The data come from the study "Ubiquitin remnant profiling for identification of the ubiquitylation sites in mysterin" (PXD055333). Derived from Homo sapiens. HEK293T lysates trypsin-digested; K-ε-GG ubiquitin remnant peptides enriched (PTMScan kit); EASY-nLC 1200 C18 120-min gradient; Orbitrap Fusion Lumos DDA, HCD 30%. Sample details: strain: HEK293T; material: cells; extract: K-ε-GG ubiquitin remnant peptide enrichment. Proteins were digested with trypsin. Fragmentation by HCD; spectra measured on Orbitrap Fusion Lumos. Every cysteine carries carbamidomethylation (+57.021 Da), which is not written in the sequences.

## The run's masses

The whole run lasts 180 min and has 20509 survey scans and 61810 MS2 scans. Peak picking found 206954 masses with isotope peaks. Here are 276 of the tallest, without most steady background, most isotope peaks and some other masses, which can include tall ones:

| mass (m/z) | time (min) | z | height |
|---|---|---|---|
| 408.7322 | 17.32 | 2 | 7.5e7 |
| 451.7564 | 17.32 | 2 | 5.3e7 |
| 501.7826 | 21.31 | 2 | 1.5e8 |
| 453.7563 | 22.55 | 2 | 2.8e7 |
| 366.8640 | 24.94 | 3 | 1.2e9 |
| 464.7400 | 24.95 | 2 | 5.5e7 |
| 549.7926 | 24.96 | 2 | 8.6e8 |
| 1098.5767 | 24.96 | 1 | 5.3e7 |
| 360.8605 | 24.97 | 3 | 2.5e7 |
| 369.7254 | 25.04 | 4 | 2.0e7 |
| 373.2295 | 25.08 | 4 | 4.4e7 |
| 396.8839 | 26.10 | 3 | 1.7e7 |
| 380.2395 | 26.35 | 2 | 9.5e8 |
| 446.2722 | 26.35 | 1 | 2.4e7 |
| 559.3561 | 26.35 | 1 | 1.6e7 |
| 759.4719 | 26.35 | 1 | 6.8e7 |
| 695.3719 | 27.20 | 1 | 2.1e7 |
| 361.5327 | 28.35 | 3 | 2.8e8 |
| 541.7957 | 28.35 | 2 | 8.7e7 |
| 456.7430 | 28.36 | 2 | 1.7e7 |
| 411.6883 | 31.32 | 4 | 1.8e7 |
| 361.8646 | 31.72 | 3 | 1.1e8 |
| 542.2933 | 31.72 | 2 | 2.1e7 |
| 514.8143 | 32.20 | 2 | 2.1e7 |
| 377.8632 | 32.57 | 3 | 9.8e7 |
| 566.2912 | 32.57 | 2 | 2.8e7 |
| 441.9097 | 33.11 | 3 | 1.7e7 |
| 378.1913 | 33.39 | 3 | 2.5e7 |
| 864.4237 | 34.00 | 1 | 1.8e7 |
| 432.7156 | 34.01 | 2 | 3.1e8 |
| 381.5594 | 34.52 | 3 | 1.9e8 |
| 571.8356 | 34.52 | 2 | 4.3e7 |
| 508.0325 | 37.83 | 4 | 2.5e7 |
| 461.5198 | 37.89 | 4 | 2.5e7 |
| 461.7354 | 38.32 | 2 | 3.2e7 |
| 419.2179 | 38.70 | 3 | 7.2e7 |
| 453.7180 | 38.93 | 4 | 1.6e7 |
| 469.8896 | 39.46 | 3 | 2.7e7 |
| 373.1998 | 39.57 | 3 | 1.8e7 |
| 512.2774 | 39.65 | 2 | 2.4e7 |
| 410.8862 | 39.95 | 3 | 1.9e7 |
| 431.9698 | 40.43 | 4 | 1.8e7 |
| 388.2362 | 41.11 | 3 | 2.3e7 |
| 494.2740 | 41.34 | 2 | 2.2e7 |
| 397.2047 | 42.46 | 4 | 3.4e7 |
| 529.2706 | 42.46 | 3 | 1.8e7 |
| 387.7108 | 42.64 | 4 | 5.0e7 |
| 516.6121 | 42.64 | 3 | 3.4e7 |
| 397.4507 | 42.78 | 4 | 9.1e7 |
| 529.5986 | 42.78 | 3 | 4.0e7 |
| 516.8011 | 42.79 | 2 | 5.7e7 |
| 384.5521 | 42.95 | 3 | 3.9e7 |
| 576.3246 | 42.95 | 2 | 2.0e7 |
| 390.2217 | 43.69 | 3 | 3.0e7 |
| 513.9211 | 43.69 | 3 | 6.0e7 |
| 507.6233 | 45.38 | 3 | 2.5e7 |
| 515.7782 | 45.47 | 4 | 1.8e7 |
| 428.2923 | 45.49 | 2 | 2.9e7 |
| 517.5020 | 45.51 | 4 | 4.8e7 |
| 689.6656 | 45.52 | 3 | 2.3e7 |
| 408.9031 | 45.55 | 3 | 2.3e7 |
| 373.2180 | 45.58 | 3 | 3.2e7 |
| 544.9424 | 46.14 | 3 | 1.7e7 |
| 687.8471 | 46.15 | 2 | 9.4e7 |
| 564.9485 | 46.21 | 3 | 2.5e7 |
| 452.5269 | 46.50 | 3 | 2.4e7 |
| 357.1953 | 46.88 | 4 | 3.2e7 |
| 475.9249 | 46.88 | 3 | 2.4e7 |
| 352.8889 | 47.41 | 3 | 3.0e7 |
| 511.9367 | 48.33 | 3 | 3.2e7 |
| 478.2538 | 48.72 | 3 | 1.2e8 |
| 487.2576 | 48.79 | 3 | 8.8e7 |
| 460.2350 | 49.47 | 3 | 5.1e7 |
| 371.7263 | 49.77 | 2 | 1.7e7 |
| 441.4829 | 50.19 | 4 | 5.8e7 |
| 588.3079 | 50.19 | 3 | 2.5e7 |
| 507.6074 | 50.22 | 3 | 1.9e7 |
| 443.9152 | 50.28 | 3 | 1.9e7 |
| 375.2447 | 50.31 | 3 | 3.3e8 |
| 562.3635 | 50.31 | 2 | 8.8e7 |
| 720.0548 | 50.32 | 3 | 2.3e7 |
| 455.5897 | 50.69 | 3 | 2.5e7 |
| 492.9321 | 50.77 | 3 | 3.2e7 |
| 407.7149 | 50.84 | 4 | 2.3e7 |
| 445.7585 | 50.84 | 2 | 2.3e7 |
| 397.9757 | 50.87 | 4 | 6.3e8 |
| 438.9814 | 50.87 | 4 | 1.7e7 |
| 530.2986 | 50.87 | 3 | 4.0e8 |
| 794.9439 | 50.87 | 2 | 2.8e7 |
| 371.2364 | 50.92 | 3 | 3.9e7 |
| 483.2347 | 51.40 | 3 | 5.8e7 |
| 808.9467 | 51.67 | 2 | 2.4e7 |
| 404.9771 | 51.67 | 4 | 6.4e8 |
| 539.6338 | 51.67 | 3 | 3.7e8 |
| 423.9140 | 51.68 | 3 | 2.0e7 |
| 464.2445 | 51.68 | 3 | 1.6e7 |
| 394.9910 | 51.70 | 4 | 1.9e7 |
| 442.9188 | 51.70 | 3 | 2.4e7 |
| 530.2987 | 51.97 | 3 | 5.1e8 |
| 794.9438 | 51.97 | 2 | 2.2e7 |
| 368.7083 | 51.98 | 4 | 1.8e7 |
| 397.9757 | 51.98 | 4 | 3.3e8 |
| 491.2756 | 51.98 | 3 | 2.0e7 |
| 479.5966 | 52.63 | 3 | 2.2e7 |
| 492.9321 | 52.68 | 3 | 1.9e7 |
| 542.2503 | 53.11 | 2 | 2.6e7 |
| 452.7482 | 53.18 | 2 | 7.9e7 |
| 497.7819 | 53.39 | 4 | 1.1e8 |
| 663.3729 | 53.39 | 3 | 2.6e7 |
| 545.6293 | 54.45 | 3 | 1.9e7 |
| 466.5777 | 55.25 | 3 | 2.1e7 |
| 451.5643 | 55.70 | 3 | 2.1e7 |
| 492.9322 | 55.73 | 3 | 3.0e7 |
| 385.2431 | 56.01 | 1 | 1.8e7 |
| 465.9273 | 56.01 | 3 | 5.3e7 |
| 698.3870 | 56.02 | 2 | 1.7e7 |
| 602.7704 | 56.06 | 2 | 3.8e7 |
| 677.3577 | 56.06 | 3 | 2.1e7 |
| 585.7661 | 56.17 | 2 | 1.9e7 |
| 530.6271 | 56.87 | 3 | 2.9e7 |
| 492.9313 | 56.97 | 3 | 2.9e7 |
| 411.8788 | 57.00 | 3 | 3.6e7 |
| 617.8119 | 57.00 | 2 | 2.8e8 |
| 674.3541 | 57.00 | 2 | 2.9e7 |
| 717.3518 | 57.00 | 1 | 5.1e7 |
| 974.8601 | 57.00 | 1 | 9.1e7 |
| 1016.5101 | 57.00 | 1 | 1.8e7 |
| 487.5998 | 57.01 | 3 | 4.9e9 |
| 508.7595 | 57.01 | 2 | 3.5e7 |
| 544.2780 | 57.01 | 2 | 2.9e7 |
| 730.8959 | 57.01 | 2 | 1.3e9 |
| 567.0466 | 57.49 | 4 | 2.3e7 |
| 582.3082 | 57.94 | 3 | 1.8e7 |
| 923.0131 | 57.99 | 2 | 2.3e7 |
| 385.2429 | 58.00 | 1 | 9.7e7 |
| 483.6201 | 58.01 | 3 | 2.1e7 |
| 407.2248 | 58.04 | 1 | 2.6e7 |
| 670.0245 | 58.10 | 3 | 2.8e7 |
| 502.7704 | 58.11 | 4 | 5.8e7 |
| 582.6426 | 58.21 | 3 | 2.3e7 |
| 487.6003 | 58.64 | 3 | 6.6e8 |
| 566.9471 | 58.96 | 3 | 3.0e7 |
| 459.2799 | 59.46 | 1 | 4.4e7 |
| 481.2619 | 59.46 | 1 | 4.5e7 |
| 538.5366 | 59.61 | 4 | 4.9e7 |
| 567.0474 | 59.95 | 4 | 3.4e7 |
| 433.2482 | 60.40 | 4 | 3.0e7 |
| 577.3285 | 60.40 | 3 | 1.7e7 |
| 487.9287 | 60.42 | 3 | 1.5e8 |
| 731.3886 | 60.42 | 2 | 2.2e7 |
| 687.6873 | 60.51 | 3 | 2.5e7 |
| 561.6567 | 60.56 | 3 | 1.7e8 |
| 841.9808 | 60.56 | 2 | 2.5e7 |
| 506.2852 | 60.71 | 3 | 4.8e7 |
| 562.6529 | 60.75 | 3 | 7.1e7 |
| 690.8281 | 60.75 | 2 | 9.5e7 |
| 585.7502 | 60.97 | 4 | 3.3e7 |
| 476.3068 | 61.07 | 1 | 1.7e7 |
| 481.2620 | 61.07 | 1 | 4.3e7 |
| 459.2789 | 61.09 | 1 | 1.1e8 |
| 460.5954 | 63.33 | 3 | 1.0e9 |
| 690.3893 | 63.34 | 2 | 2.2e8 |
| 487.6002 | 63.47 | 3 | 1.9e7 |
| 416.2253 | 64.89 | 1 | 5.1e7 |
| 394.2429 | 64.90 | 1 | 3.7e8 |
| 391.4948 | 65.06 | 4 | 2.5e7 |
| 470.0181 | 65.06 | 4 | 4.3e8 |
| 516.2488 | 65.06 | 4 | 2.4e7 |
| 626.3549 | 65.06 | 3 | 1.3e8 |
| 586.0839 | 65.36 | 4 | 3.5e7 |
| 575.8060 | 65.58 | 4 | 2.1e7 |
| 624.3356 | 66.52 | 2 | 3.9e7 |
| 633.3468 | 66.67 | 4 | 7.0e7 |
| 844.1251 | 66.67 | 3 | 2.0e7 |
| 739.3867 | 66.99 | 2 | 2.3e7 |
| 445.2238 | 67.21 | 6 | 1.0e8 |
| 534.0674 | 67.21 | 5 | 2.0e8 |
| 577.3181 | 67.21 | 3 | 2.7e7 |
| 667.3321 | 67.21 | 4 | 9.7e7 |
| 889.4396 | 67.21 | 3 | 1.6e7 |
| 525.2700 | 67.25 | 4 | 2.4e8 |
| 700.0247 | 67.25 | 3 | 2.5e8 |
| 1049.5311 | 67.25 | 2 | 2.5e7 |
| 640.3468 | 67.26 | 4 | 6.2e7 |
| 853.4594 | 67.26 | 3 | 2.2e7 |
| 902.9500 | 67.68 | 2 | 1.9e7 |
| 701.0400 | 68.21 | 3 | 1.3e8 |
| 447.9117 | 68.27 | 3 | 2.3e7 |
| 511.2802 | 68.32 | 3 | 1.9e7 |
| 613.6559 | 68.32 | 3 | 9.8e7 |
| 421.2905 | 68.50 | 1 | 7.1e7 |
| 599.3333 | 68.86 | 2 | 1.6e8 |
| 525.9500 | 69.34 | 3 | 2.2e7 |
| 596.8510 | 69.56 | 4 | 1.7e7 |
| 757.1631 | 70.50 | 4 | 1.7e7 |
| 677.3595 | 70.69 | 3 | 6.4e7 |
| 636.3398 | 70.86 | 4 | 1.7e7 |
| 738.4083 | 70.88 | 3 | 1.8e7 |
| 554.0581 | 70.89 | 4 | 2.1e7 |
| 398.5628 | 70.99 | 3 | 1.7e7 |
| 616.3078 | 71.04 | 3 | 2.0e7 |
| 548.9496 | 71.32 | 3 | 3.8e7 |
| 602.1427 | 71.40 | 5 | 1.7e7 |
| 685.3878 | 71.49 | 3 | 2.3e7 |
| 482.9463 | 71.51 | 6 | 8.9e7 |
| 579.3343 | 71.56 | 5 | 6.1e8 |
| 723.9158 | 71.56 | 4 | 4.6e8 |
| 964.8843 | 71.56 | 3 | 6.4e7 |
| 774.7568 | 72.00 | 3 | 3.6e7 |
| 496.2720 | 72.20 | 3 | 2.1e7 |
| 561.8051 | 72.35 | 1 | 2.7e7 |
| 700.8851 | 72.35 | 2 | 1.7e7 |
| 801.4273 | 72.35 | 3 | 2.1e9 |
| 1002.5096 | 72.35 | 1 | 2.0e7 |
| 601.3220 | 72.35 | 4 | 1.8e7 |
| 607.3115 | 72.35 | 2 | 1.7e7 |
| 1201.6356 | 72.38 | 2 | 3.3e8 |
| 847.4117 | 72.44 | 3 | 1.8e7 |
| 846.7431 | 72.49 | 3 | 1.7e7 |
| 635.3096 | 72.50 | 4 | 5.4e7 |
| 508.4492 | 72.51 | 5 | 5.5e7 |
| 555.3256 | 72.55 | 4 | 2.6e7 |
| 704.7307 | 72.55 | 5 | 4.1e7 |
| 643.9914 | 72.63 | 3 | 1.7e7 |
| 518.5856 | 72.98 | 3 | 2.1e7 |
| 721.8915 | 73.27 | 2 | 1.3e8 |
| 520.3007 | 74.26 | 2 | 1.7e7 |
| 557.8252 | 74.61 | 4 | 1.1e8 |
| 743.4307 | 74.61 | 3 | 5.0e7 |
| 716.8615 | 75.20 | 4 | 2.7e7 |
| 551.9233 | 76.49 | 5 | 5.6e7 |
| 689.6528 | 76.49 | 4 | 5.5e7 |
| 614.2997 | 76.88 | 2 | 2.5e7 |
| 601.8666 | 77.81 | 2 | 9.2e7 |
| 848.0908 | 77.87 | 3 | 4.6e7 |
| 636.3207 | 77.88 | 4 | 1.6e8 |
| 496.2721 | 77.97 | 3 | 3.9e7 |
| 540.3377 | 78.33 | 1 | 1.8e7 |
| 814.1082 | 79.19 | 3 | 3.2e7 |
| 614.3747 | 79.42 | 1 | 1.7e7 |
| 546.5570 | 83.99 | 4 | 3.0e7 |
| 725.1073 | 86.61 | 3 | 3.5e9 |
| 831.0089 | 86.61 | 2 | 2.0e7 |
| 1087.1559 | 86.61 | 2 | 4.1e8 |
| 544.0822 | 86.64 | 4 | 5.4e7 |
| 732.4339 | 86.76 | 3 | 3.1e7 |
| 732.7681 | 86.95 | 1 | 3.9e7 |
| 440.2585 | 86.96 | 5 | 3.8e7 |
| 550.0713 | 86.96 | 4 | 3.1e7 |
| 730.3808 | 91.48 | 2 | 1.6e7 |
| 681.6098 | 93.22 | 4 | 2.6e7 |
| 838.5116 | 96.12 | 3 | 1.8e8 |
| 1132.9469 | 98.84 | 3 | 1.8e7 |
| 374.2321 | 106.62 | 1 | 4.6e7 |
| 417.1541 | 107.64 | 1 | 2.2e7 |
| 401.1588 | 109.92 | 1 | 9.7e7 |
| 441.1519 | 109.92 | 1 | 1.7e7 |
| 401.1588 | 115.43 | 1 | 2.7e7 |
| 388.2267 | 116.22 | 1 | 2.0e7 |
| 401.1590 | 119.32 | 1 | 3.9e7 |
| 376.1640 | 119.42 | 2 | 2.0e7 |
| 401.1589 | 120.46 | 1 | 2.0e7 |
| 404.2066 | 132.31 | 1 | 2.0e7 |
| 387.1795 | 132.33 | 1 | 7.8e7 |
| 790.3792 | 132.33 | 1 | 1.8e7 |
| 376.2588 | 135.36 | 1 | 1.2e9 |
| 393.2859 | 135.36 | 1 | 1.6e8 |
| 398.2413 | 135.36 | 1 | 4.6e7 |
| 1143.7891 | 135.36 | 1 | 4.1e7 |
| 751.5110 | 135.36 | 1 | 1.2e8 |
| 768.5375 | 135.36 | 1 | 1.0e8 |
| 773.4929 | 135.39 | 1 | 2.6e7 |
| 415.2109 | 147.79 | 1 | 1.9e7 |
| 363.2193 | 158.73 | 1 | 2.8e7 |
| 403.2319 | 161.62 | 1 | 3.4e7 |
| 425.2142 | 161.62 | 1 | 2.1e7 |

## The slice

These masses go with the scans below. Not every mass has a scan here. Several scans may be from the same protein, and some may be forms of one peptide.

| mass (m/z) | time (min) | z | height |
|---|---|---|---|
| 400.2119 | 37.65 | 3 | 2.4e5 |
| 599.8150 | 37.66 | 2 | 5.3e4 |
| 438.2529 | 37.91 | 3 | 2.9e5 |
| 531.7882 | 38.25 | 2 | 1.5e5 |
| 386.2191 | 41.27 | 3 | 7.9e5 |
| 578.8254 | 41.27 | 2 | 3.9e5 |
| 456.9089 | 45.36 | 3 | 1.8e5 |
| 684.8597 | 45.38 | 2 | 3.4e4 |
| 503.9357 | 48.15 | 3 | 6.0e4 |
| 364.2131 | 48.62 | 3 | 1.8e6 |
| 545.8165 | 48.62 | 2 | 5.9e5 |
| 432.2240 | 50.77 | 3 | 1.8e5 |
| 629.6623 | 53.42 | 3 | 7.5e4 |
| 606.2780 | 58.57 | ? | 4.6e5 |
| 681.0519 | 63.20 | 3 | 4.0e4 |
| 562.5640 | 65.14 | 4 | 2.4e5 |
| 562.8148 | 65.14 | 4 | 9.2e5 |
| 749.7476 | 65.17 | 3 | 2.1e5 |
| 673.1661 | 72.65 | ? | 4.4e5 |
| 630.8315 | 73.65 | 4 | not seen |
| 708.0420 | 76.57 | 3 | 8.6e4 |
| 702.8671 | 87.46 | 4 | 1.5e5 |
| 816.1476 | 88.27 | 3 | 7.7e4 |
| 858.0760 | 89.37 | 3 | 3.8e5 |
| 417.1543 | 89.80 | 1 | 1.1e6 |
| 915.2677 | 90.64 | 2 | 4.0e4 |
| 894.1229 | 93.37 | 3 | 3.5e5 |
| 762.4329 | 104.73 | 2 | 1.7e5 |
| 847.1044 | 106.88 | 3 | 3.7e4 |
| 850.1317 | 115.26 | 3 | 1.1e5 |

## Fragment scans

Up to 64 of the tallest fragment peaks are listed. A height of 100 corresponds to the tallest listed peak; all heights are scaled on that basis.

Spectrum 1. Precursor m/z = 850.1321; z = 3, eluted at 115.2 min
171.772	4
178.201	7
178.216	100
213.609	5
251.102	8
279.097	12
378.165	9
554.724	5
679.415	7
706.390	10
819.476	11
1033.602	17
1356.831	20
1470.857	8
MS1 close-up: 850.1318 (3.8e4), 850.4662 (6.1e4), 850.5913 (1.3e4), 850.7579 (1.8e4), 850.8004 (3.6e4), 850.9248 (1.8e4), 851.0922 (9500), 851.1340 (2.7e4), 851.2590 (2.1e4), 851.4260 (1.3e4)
Hits:
1. DYVLNCSILNPLLTLLTK[GG]STR [90%]
Source protein: Importin subunit alpha-7 (KPNA6, O60684)
Peaks accounted for: 251.102 -> a2+, 279.097 -> b2+, 378.165 -> b3+, 706.390 -> y5+, 819.476 -> y6+, 1033.602 -> y8+, 1356.831 -> y11+, 1470.857 -> y12+

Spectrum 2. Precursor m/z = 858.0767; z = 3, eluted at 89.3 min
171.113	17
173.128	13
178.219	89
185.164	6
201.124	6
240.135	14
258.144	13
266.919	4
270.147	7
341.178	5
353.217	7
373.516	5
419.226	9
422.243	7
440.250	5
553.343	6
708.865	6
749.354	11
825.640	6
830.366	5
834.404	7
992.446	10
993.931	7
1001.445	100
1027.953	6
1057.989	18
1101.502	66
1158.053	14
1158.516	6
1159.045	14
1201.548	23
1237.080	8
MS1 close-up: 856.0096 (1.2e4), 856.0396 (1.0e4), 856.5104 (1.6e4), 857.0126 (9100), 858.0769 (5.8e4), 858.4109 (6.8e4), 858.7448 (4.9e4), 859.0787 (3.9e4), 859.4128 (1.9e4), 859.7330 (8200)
Hits:
1. VAAESCK[GG]ADVVELLLSHADCDR [60%]
Source protein: Protein fem-1 homolog B (FEM1B, Q9UK73), if the peptide is right
Peaks accounted for: 171.113 -> b2+, 1057.989 -> y17++, 1101.502 -> y18++, 1201.548 -> y20++, 1237.080 -> y21++

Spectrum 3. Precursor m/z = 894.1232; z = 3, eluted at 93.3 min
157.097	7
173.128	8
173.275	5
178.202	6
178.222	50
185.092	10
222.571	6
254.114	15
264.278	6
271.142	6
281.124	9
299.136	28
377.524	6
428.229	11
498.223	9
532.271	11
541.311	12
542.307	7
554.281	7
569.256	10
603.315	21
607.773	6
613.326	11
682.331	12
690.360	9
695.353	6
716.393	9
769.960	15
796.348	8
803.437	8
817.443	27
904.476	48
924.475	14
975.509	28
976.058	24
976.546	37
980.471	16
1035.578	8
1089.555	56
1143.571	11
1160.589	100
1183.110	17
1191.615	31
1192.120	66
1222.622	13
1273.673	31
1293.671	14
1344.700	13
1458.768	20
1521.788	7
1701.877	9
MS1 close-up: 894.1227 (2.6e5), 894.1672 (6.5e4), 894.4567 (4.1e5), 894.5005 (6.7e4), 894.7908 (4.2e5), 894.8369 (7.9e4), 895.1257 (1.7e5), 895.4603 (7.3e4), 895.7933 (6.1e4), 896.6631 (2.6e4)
Hits:
1. GGPSPGDVEAIK[GG]NAIANASTLAEVER [99%]
Source protein: U2 small nuclear ribonucleoprotein A' (SNRPA1, P09661)
Peaks accounted for: 157.097 -> PS-CO internal, 185.092 -> PS internal, 271.142 -> a4+, 281.124 -> b4-H2O+, 299.136 -> b4+, 428.229 -> K[GG]NA internal, 498.223 -> PGDVE internal, 532.271 -> y4+, 541.311 -> AIK[GG]N internal, 569.256 -> PGDVEA internal, 603.315 -> y5+, 716.393 -> y6+, 796.348 -> b9+, 817.443 -> y7+, 904.476 -> y8+, 975.509 -> y9+, 980.471 -> b11+, 1089.555 -> y10+, 1143.571 -> y11-NH3+, 1160.589 -> y11+, 1183.110 -> y22-NH3++, 1191.615 -> y22++, 1192.120 -> y22++ isotope, 1222.622 -> b12+, 1273.673 -> y12+, 1344.700 -> y13+, 1458.768 -> y14+

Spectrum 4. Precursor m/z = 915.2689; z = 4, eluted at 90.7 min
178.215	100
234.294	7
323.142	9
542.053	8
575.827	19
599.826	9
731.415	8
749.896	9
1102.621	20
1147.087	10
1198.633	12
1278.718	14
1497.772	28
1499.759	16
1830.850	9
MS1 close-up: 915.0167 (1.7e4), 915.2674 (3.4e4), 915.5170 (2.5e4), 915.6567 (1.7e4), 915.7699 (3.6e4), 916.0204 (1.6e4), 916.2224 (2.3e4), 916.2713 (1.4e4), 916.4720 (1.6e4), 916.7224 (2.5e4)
Hits:
1. APAVAVAPTPVQPPIIVAPVATVPAMPQEK[GG]LASSPK as its M+1 isotope [50%]
2. APAVAVAPTPVQPPIIVAPVATVPAMPQEKLASSPK[GG] as its M+1 isotope [10%]
Source protein: Ribosome-binding protein 1 (RRBP1, Q9P2E9), if the peptide is right
Fragments explained for the leading candidate: 599.826 -> y10++, 1102.621 -> b12+, 1198.633 -> y10+, 1278.718 -> b14-H2O+, 1497.772 -> y13+

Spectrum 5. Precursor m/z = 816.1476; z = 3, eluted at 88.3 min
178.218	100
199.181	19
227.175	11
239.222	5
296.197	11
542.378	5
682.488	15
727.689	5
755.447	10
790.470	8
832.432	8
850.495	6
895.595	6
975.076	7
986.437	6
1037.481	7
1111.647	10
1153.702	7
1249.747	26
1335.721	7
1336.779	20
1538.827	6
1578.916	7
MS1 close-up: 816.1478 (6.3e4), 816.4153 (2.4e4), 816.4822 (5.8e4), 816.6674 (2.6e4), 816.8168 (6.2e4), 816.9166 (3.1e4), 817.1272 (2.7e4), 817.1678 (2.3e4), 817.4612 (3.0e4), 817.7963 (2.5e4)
Hits:
1. ILSIAAEVAK[GG]SPEQNVPVILLK [90%]
Source protein: IQ calmodulin-binding motif-containing protein 1 (IQCB1, Q15051)
Peaks accounted for: 199.181 -> a2+, 227.175 -> b2+, 296.197 -> b3-H2O+, 682.488 -> y6+, 850.495 -> b9-H2O+, 895.595 -> y8+, 1249.747 -> y11+, 1336.779 -> y12+, 1578.916 -> y13+

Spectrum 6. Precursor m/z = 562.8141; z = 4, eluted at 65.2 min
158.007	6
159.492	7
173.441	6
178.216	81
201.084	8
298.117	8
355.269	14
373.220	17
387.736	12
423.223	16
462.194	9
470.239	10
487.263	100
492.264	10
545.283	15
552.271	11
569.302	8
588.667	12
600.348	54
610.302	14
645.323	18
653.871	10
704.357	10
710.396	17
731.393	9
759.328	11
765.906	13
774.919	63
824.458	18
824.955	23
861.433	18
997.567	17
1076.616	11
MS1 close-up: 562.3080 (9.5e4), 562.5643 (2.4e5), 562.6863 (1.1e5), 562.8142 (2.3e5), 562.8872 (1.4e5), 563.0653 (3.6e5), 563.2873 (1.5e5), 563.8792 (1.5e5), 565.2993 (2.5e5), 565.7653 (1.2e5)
Hits:
1. KLLSK[GG]EPSPPIDEVINTPR as its M+1 isotope [60%]
2. K[GG]LLSKEPSPPIDEVINTPR as its M+1 isotope [30%]
Source protein: Importin subunit alpha-7 (KPNA6, O60684)
Fragments explained for the leading candidate: 355.269 -> b3+, 373.220 -> y3+, 423.223 -> PPID internal, 470.239 -> y4-NH3+, 487.263 -> y4+, 552.271 -> PPIDE internal, 600.348 -> y5+, 710.396 -> b12++, 765.906 -> b13-H2O++, 774.919 -> b13++, 824.458 -> b14++, 824.955 -> b14++ isotope, 997.567 -> b8+, 1076.616 -> b9-H2O+

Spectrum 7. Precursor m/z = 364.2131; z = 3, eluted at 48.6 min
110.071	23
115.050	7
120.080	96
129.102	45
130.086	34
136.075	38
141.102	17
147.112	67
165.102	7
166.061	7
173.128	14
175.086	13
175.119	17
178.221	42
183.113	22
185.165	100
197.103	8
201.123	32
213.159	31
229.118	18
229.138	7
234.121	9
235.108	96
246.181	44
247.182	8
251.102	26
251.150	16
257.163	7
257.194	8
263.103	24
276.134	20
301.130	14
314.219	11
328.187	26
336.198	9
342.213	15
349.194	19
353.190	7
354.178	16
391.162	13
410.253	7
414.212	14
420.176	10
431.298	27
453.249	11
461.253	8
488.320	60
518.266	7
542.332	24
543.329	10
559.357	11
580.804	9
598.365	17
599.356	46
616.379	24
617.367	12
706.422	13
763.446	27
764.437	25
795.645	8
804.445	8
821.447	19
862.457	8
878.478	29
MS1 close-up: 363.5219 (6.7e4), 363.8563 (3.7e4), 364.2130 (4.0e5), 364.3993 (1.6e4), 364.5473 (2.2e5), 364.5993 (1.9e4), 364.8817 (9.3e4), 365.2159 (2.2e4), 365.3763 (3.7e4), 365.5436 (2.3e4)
Hits:
1. VLDFQK[GG]VK [99%]
Source protein: U2 small nuclear ribonucleoprotein A' (SNRPA1, P09661)
Peaks accounted for: 120.080 -> F immonium, 129.102 -> y1-H2O+, 130.086 -> y1-NH3+, 147.112 -> y1+, 185.165 -> a2+, 213.159 -> b2+, 246.181 -> y2+, 328.187 -> b3+, 391.162 -> DFQ internal, 488.320 -> y3+, 598.365 -> y4-H2O+, 599.356 -> y4-NH3+, 616.379 -> y4+, 763.446 -> y5+, 878.478 -> y6+

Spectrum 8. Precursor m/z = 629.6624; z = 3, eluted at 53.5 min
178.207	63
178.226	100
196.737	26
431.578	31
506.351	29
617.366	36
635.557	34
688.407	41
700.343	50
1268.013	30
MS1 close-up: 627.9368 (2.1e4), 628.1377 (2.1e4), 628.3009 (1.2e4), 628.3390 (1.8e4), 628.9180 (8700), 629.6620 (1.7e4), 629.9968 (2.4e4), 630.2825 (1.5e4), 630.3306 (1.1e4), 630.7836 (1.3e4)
Hits:
1. HPPAPAEPSSDLASK[GG]LR [60%]
Source protein: Ribosome-binding protein 1 (RRBP1, Q9P2E9), if the peptide is right
Peaks accounted for: 617.366 -> y4+, 688.407 -> y5+, 700.343 -> b7+

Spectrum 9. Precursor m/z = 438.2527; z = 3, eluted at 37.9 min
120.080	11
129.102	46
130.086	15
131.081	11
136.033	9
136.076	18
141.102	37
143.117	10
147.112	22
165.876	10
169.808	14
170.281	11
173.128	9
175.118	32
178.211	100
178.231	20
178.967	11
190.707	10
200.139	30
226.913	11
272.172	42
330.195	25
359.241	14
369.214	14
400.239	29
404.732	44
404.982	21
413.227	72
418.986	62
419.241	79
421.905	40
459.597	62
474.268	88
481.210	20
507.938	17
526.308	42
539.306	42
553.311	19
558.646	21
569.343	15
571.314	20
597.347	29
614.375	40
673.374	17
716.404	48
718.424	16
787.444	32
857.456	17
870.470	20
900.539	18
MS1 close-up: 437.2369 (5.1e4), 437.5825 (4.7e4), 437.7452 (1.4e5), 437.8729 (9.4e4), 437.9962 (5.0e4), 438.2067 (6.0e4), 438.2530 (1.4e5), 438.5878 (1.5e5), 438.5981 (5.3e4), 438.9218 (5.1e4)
Hits:
1. RGAQLAK[GG]DIAR [99%]
Source protein: U2 small nuclear ribonucleoprotein A' (SNRPA1, P09661)
Peaks accounted for: 175.118 -> y1+, 359.241 -> y3+, 413.227 -> b4+, 474.268 -> y4+, 526.308 -> b5+, 597.347 -> b6+, 716.404 -> y5+, 787.444 -> y6+

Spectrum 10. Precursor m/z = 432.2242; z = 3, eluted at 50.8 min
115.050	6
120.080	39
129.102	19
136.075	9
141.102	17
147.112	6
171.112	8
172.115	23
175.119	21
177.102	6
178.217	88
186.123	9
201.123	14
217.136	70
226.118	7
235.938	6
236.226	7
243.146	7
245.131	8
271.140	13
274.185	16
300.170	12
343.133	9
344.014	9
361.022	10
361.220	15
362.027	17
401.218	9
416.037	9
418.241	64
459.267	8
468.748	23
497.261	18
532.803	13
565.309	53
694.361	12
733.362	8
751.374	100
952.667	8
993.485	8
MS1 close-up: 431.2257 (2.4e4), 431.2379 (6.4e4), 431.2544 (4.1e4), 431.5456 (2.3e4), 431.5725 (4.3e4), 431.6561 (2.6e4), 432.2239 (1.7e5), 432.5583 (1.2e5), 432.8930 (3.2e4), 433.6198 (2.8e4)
Hits:
1. MLGK[GG]GEFGSVR [99%]
Source protein: Tyrosine-protein kinase receptor TYRO3 (TYRO3, Q06418)
Peaks accounted for: 120.080 -> F immonium, 171.112 -> LG internal, 175.119 -> y1+, 217.136 -> a2+, 245.131 -> b2+, 274.185 -> y2+, 361.220 -> y3+, 401.218 -> y4-NH3+, 418.241 -> y4+, 497.261 -> y8++, 565.309 -> y5+, 694.361 -> y6+, 733.362 -> y7-H2O+, 751.374 -> y7+

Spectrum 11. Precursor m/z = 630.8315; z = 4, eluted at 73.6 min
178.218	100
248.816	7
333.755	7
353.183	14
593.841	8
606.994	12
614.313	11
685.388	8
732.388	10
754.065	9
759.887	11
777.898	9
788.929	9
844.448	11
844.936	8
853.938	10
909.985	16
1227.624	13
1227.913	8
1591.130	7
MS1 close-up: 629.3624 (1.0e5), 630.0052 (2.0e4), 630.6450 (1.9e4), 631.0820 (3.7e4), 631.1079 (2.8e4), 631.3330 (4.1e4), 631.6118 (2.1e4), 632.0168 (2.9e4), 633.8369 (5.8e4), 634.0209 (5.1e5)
Hits:
1. ELQLSMLEIVHPGQVEK[GG]HYR [60%]
Source protein: IQ calmodulin-binding motif-containing protein 1 (IQCB1, Q15051), if the peptide is right
Peaks accounted for: 353.183 -> b3-H2O+, 606.994 -> y14+++, 614.313 -> y9++, 732.388 -> y11++, 788.929 -> y12++, 844.448 -> y13-H2O++, 844.936 -> y13-NH3++, 909.985 -> y14++, 1227.624 -> y9+

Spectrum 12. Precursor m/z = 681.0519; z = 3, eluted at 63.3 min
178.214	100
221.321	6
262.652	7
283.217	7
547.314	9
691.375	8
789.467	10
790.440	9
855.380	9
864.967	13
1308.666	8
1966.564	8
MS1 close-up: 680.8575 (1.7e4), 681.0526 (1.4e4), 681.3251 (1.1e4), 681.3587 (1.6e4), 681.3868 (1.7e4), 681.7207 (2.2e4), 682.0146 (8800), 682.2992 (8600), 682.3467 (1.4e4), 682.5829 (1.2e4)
Hits:
1. AKIPGTGALASAAAAVSGSK[GG]AK [55%]
2. AKIPGTGALASAAAAVSGSKAK[GG] [5%]
Source protein: Reticulon-2 (RTN2, O75298), if the peptide is right
Fragments explained for the leading candidate: 547.314 -> y4+, 691.375 -> y6+, 790.440 -> y7+, 864.967 -> y19++

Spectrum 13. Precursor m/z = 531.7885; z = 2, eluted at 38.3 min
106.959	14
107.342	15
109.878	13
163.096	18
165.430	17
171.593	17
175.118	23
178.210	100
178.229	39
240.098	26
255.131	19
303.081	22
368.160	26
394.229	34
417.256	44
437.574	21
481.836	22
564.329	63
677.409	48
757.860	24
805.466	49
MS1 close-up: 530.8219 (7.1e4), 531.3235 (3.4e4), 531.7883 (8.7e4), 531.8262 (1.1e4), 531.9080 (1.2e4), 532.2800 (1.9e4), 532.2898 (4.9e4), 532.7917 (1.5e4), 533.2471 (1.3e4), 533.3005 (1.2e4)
Hits:
1. EQQLFK[GG]R [99%]
Source protein: Importin subunit alpha-7 (KPNA6, O60684)
Peaks accounted for: 175.118 -> y1+, 240.098 -> b2-H2O+, 368.160 -> b3-H2O+, 417.256 -> y2+, 564.329 -> y3+, 677.409 -> y4+, 805.466 -> y5+

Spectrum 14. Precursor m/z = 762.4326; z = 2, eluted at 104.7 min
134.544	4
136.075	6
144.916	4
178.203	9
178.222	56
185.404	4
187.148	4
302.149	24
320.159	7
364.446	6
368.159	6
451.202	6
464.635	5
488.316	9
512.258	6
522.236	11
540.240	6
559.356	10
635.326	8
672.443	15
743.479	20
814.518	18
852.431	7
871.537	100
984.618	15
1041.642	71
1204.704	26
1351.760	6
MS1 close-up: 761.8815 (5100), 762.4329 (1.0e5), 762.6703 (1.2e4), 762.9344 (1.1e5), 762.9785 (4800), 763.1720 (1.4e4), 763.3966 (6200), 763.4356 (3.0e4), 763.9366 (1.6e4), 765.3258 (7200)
Hits: unidentified

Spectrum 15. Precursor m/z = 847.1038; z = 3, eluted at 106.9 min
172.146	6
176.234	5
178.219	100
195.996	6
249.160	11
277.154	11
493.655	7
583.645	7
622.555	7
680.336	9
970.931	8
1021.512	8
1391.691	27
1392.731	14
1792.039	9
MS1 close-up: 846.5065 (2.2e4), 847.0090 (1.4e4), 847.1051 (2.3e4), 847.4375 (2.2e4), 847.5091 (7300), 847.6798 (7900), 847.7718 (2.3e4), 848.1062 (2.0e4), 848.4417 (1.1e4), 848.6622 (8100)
Hits:
1. YLVSLGCIK[GG]PLCDLLTVMDSK [60%]
Source protein: Importin subunit alpha-7 (KPNA6, O60684), if the peptide is right
Peaks accounted for: 249.160 -> a2+, 277.154 -> b2+, 680.336 -> y6+, 1021.512 -> y9+, 1391.691 -> y12+

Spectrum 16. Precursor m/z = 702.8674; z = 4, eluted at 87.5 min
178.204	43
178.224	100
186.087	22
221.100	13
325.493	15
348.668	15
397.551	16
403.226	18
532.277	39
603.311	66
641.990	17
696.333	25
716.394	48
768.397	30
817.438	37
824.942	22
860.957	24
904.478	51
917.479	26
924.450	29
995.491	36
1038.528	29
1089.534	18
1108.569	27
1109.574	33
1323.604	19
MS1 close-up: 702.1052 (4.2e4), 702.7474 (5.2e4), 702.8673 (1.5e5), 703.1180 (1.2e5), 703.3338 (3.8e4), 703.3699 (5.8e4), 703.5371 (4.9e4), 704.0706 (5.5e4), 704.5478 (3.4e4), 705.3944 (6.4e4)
Against scan 3, this peptide measures about 128.09 Da heavier. Recurring here: that scan's y4+, y5+, y6+, y7+, y8+ and y10+. Shifted by that mass: that scan's b9+ to 924.450 (b10+ here), b11+ to 1108.569 (b12+ here).
Hits:
1. KGGPSPGDVEAIK[GG]NAIANASTLAEVER [99%]
Source protein: U2 small nuclear ribonucleoprotein A' (SNRPA1, P09661)
Peaks accounted for: 186.087 -> NA internal, 348.668 -> b8++, 403.226 -> y3+, 532.277 -> y4+, 603.311 -> y5+, 696.333 -> b8+, 716.394 -> y6+, 768.397 -> b15++, 817.438 -> y7+, 824.942 -> b16++, 904.478 -> y8+, 917.479 -> b18++, 924.450 -> b10+, 995.491 -> b11+, 1038.528 -> b21-NH3++, 1089.534 -> y10+, 1108.569 -> b12+, 1109.574 -> b12+ isotope

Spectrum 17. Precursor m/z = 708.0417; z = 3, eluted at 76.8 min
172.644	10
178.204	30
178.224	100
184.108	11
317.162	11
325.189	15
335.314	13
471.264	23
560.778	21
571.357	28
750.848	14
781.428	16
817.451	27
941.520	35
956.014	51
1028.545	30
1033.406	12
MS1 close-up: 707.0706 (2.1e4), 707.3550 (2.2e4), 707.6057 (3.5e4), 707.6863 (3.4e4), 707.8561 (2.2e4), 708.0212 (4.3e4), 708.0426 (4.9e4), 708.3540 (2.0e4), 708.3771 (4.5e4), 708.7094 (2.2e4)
Hits:
1. NPPPEFAK[GG]VSPCLPVLSR [60%]
Source protein: Importin subunit alpha-7 (KPNA6, O60684), if the peptide is right
Peaks accounted for: 184.108 -> a2+, 471.264 -> y8++, 571.357 -> y5+, 941.520 -> y8+, 956.014 -> y16++, 1028.545 -> y9+

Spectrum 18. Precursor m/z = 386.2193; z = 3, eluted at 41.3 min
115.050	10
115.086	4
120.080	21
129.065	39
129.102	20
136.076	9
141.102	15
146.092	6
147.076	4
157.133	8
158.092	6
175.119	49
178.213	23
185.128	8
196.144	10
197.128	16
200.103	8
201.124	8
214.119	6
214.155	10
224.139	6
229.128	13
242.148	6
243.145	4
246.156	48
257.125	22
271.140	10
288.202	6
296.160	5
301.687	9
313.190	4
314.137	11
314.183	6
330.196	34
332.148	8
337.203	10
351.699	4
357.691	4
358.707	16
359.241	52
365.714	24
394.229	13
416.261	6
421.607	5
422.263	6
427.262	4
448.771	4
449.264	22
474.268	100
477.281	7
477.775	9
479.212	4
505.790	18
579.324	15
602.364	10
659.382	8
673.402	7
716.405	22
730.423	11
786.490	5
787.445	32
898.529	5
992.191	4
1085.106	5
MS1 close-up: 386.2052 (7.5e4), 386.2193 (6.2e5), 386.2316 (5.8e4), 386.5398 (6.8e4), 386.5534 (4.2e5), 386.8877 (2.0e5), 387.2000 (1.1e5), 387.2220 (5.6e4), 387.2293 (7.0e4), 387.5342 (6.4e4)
Against scan 9, the neutral mass is about 156.10 Da lighter. Recurring here: that scan's y1+, y3+, y4+, y5+ and y6+. Moved by the same mass: that scan's b4+ to 257.125 (b3+ here).
Hits:
1. GAQLAK[GG]DIAR [99%]
Source protein: U2 small nuclear ribonucleoprotein A' (SNRPA1, P09661)
Peaks accounted for: 129.065 -> b2+, 157.133 -> LA-CO internal, 158.092 -> y1-NH3+, 175.119 -> y1+, 185.128 -> LA internal, 200.103 -> AQ internal, 214.155 -> QL-CO internal, 229.128 -> a3+, 242.148 -> QL internal, 246.156 -> y2+, 257.125 -> b3+, 314.183 -> AK[GG] internal, 358.707 -> y5++, 359.241 -> y3+, 394.229 -> y6++, 474.268 -> y4+, 505.790 -> y8-H2O++, 716.405 -> y5+, 787.445 -> y6+

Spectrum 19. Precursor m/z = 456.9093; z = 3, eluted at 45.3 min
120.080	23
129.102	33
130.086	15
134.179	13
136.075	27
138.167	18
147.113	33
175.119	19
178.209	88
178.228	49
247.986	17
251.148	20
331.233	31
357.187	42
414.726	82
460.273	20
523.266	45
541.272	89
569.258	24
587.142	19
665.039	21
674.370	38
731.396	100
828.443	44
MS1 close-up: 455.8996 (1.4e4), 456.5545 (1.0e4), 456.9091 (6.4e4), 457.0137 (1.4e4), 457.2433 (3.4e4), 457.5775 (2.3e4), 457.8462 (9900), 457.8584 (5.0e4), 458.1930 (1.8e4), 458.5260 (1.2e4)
Hits:
1. K[GG]GGPSPGDVEAIK [99%]
Source protein: U2 small nuclear ribonucleoprotein A' (SNRPA1, P09661)
Peaks accounted for: 129.102 -> y1-H2O+, 130.086 -> y1-NH3+, 147.113 -> y1+, 331.233 -> y3+, 357.187 -> b3+, 414.726 -> y8++, 460.273 -> y4+, 523.266 -> b5-H2O+, 541.272 -> b5+, 569.258 -> PGDVEA internal, 674.370 -> y6+, 731.396 -> y7+, 828.443 -> y8+

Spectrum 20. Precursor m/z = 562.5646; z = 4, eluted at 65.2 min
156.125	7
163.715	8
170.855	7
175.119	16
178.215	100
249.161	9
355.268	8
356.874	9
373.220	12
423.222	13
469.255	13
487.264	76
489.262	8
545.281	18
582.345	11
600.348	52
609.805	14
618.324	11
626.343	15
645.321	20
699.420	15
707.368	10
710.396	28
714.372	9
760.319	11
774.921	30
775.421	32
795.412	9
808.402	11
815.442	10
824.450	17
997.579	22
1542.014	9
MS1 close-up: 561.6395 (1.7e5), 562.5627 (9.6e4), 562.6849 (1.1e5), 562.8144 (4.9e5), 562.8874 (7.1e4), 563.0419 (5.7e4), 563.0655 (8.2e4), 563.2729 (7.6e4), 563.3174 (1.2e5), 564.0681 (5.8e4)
Hits:
1. KLLSK[GG]EPSPPIDEVINTPR [60%]
2. K[GG]LLSKEPSPPIDEVINTPR [30%]
Source protein: Importin subunit alpha-7 (KPNA6, O60684)
Fragments explained for the leading candidate: 175.119 -> y1+, 355.268 -> b3+, 373.220 -> y3+, 423.222 -> PPID internal, 469.255 -> y4-H2O+, 487.264 -> y4+, 582.345 -> y5-H2O+, 600.348 -> y5+, 699.420 -> y6+, 710.396 -> b12++, 774.921 -> b13++, 775.421 -> b13++ isotope, 815.442 -> b14-H2O++, 824.450 -> b14++, 997.579 -> b8+

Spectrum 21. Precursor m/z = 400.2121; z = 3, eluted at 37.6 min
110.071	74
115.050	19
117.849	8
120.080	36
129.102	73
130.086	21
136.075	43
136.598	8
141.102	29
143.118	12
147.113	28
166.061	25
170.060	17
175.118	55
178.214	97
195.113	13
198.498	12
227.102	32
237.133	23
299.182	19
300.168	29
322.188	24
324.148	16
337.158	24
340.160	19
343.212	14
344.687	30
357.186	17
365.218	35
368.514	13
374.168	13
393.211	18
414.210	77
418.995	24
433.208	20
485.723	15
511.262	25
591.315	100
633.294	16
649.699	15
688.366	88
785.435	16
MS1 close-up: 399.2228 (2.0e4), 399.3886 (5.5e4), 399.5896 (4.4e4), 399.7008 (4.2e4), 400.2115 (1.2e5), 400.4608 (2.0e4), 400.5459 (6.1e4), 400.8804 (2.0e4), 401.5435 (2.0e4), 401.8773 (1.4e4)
Hits:
1. GK[GG]NPPPEFAK [99%]
Source protein: Importin subunit alpha-7 (KPNA6, O60684)
Peaks accounted for: 120.080 -> F immonium, 129.102 -> y1-H2O+, 130.086 -> y1-NH3+, 147.113 -> y1+, 300.168 -> b2+, 344.687 -> y6++, 365.218 -> y3+, 393.211 -> y7++, 414.210 -> b3+, 511.262 -> b4+, 591.315 -> y5+, 688.366 -> y6+

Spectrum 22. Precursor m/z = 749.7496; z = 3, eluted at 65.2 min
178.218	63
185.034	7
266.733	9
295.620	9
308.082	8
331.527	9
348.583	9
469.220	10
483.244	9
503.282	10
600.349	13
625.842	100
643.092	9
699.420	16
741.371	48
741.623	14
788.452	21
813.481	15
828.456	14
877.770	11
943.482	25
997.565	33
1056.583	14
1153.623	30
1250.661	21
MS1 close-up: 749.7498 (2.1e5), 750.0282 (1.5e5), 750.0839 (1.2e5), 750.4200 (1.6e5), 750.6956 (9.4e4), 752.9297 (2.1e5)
Hits:
1. KLLSK[GG]EPSPPIDEVINTPR [60%]
2. K[GG]LLSKEPSPPIDEVINTPR [30%]
Source protein: Importin subunit alpha-7 (KPNA6, O60684)
Fragments explained for the leading candidate: 600.349 -> y5+, 625.842 -> y11++, 699.420 -> y6+, 813.481 -> b6+, 828.456 -> y7+, 943.482 -> y8+, 997.565 -> b8+, 1056.583 -> y9+, 1153.623 -> y10+, 1250.661 -> y11+

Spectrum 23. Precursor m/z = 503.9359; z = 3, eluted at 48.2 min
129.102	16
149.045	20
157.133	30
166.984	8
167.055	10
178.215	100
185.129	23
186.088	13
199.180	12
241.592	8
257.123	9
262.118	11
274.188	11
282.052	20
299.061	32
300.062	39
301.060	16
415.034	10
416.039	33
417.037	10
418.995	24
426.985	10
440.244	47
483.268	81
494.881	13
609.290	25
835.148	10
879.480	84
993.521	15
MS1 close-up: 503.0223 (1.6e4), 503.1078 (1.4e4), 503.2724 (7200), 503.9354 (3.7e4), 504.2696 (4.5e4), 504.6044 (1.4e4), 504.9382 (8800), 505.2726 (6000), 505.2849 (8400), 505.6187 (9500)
Hits:
1. LAANFNPGK[GG]PNPR [90%]
Source protein: Transport and Golgi organization protein 6 homolog (TANGO6, Q9C0B7)
Peaks accounted for: 157.133 -> a2+, 185.129 -> b2+, 257.123 -> AAN internal, 440.244 -> y7++, 483.268 -> y4+, 879.480 -> y7+, 993.521 -> y8+

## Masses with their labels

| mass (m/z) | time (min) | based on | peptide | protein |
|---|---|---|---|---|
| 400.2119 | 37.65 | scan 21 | GK[GG]NPPPEFAK | KPNA6 |
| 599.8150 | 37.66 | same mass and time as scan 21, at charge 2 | GK[GG]NPPPEFAK | KPNA6 |
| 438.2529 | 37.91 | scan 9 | RGAQLAK[GG]DIAR | SNRPA1 |
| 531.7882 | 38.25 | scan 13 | EQQLFK[GG]R | KPNA6 |
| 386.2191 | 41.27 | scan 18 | GAQLAK[GG]DIAR | SNRPA1 |
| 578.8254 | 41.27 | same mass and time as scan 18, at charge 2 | GAQLAK[GG]DIAR | SNRPA1 |
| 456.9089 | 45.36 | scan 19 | K[GG]GGPSPGDVEAIK | SNRPA1 |
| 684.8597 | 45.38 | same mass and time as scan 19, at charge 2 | K[GG]GGPSPGDVEAIK | SNRPA1 |
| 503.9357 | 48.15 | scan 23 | LAANFNPGK[GG]PNPR | TANGO6 |
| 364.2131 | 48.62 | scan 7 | VLDFQK[GG]VK | SNRPA1 |
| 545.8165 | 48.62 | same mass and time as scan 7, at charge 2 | VLDFQK[GG]VK | SNRPA1 |
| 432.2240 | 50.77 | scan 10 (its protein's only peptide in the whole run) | MLGK[GG]GEFGSVR | TYRO3 (rests on one peptide) |
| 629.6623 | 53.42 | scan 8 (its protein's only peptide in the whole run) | HPPAPAEPSSDLASK[GG]LR (uncertain) | RRBP1, if the peptide is right (rests on one peptide) |
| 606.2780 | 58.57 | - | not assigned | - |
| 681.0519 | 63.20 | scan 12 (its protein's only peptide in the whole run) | AKIPGTGALASAAAAVSGSK[GG]AK (uncertain) | RTN2, if the peptide is right (rests on one peptide) |
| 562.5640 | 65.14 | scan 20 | KLLSK[GG]EPSPPIDEVINTPR (site uncertain) | KPNA6 |
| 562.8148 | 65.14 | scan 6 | KLLSK[GG]EPSPPIDEVINTPR as its M+1 isotope (site uncertain) | KPNA6 |
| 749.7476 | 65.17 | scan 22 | KLLSK[GG]EPSPPIDEVINTPR (site uncertain) | KPNA6 |
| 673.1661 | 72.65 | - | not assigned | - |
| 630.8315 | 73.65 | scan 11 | ELQLSMLEIVHPGQVEK[GG]HYR (uncertain) | IQCB1, if the peptide is right |
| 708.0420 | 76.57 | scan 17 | NPPPEFAK[GG]VSPCLPVLSR (uncertain) | KPNA6, if the peptide is right |
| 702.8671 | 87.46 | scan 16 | KGGPSPGDVEAIK[GG]NAIANASTLAEVER | SNRPA1 |
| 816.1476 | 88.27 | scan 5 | ILSIAAEVAK[GG]SPEQNVPVILLK | IQCB1 |
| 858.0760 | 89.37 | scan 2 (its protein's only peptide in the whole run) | VAAESCK[GG]ADVVELLLSHADCDR (uncertain) | FEM1B, if the peptide is right (rests on one peptide) |
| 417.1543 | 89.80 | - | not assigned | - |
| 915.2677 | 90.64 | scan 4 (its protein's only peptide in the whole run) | APAVAVAPTPVQPPIIVAPVATVPAMPQEK[GG]LASSPK as its M+1 isotope (uncertain) | RRBP1, if the peptide is right (rests on one peptide) |
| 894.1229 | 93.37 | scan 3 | GGPSPGDVEAIK[GG]NAIANASTLAEVER | SNRPA1 |
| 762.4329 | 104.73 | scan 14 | not assigned | - |
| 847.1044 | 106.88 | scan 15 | YLVSLGCIK[GG]PLCDLLTVMDSK (uncertain) | KPNA6, if the peptide is right |
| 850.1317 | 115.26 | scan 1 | DYVLNCSILNPLLTLLTK[GG]STR | KPNA6 |

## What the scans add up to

- Scans 1, 6, 13, 20, 21 and 22: 4 peptides of Importin subunit alpha-7 (KPNA6, O60684). These scans cover residues 44-50, 106-124, 203-223 and 240-249 of its 536 residues. Scans 15 and 17 may belong here too.
- Scans 3, 7, 9, 16, 18 and 19: 6 peptides of U2 small nuclear ribonucleoprotein A' (SNRPA1, P09661). These scans cover residues 144-151, 166-176 and 193-219 of its 255 residues.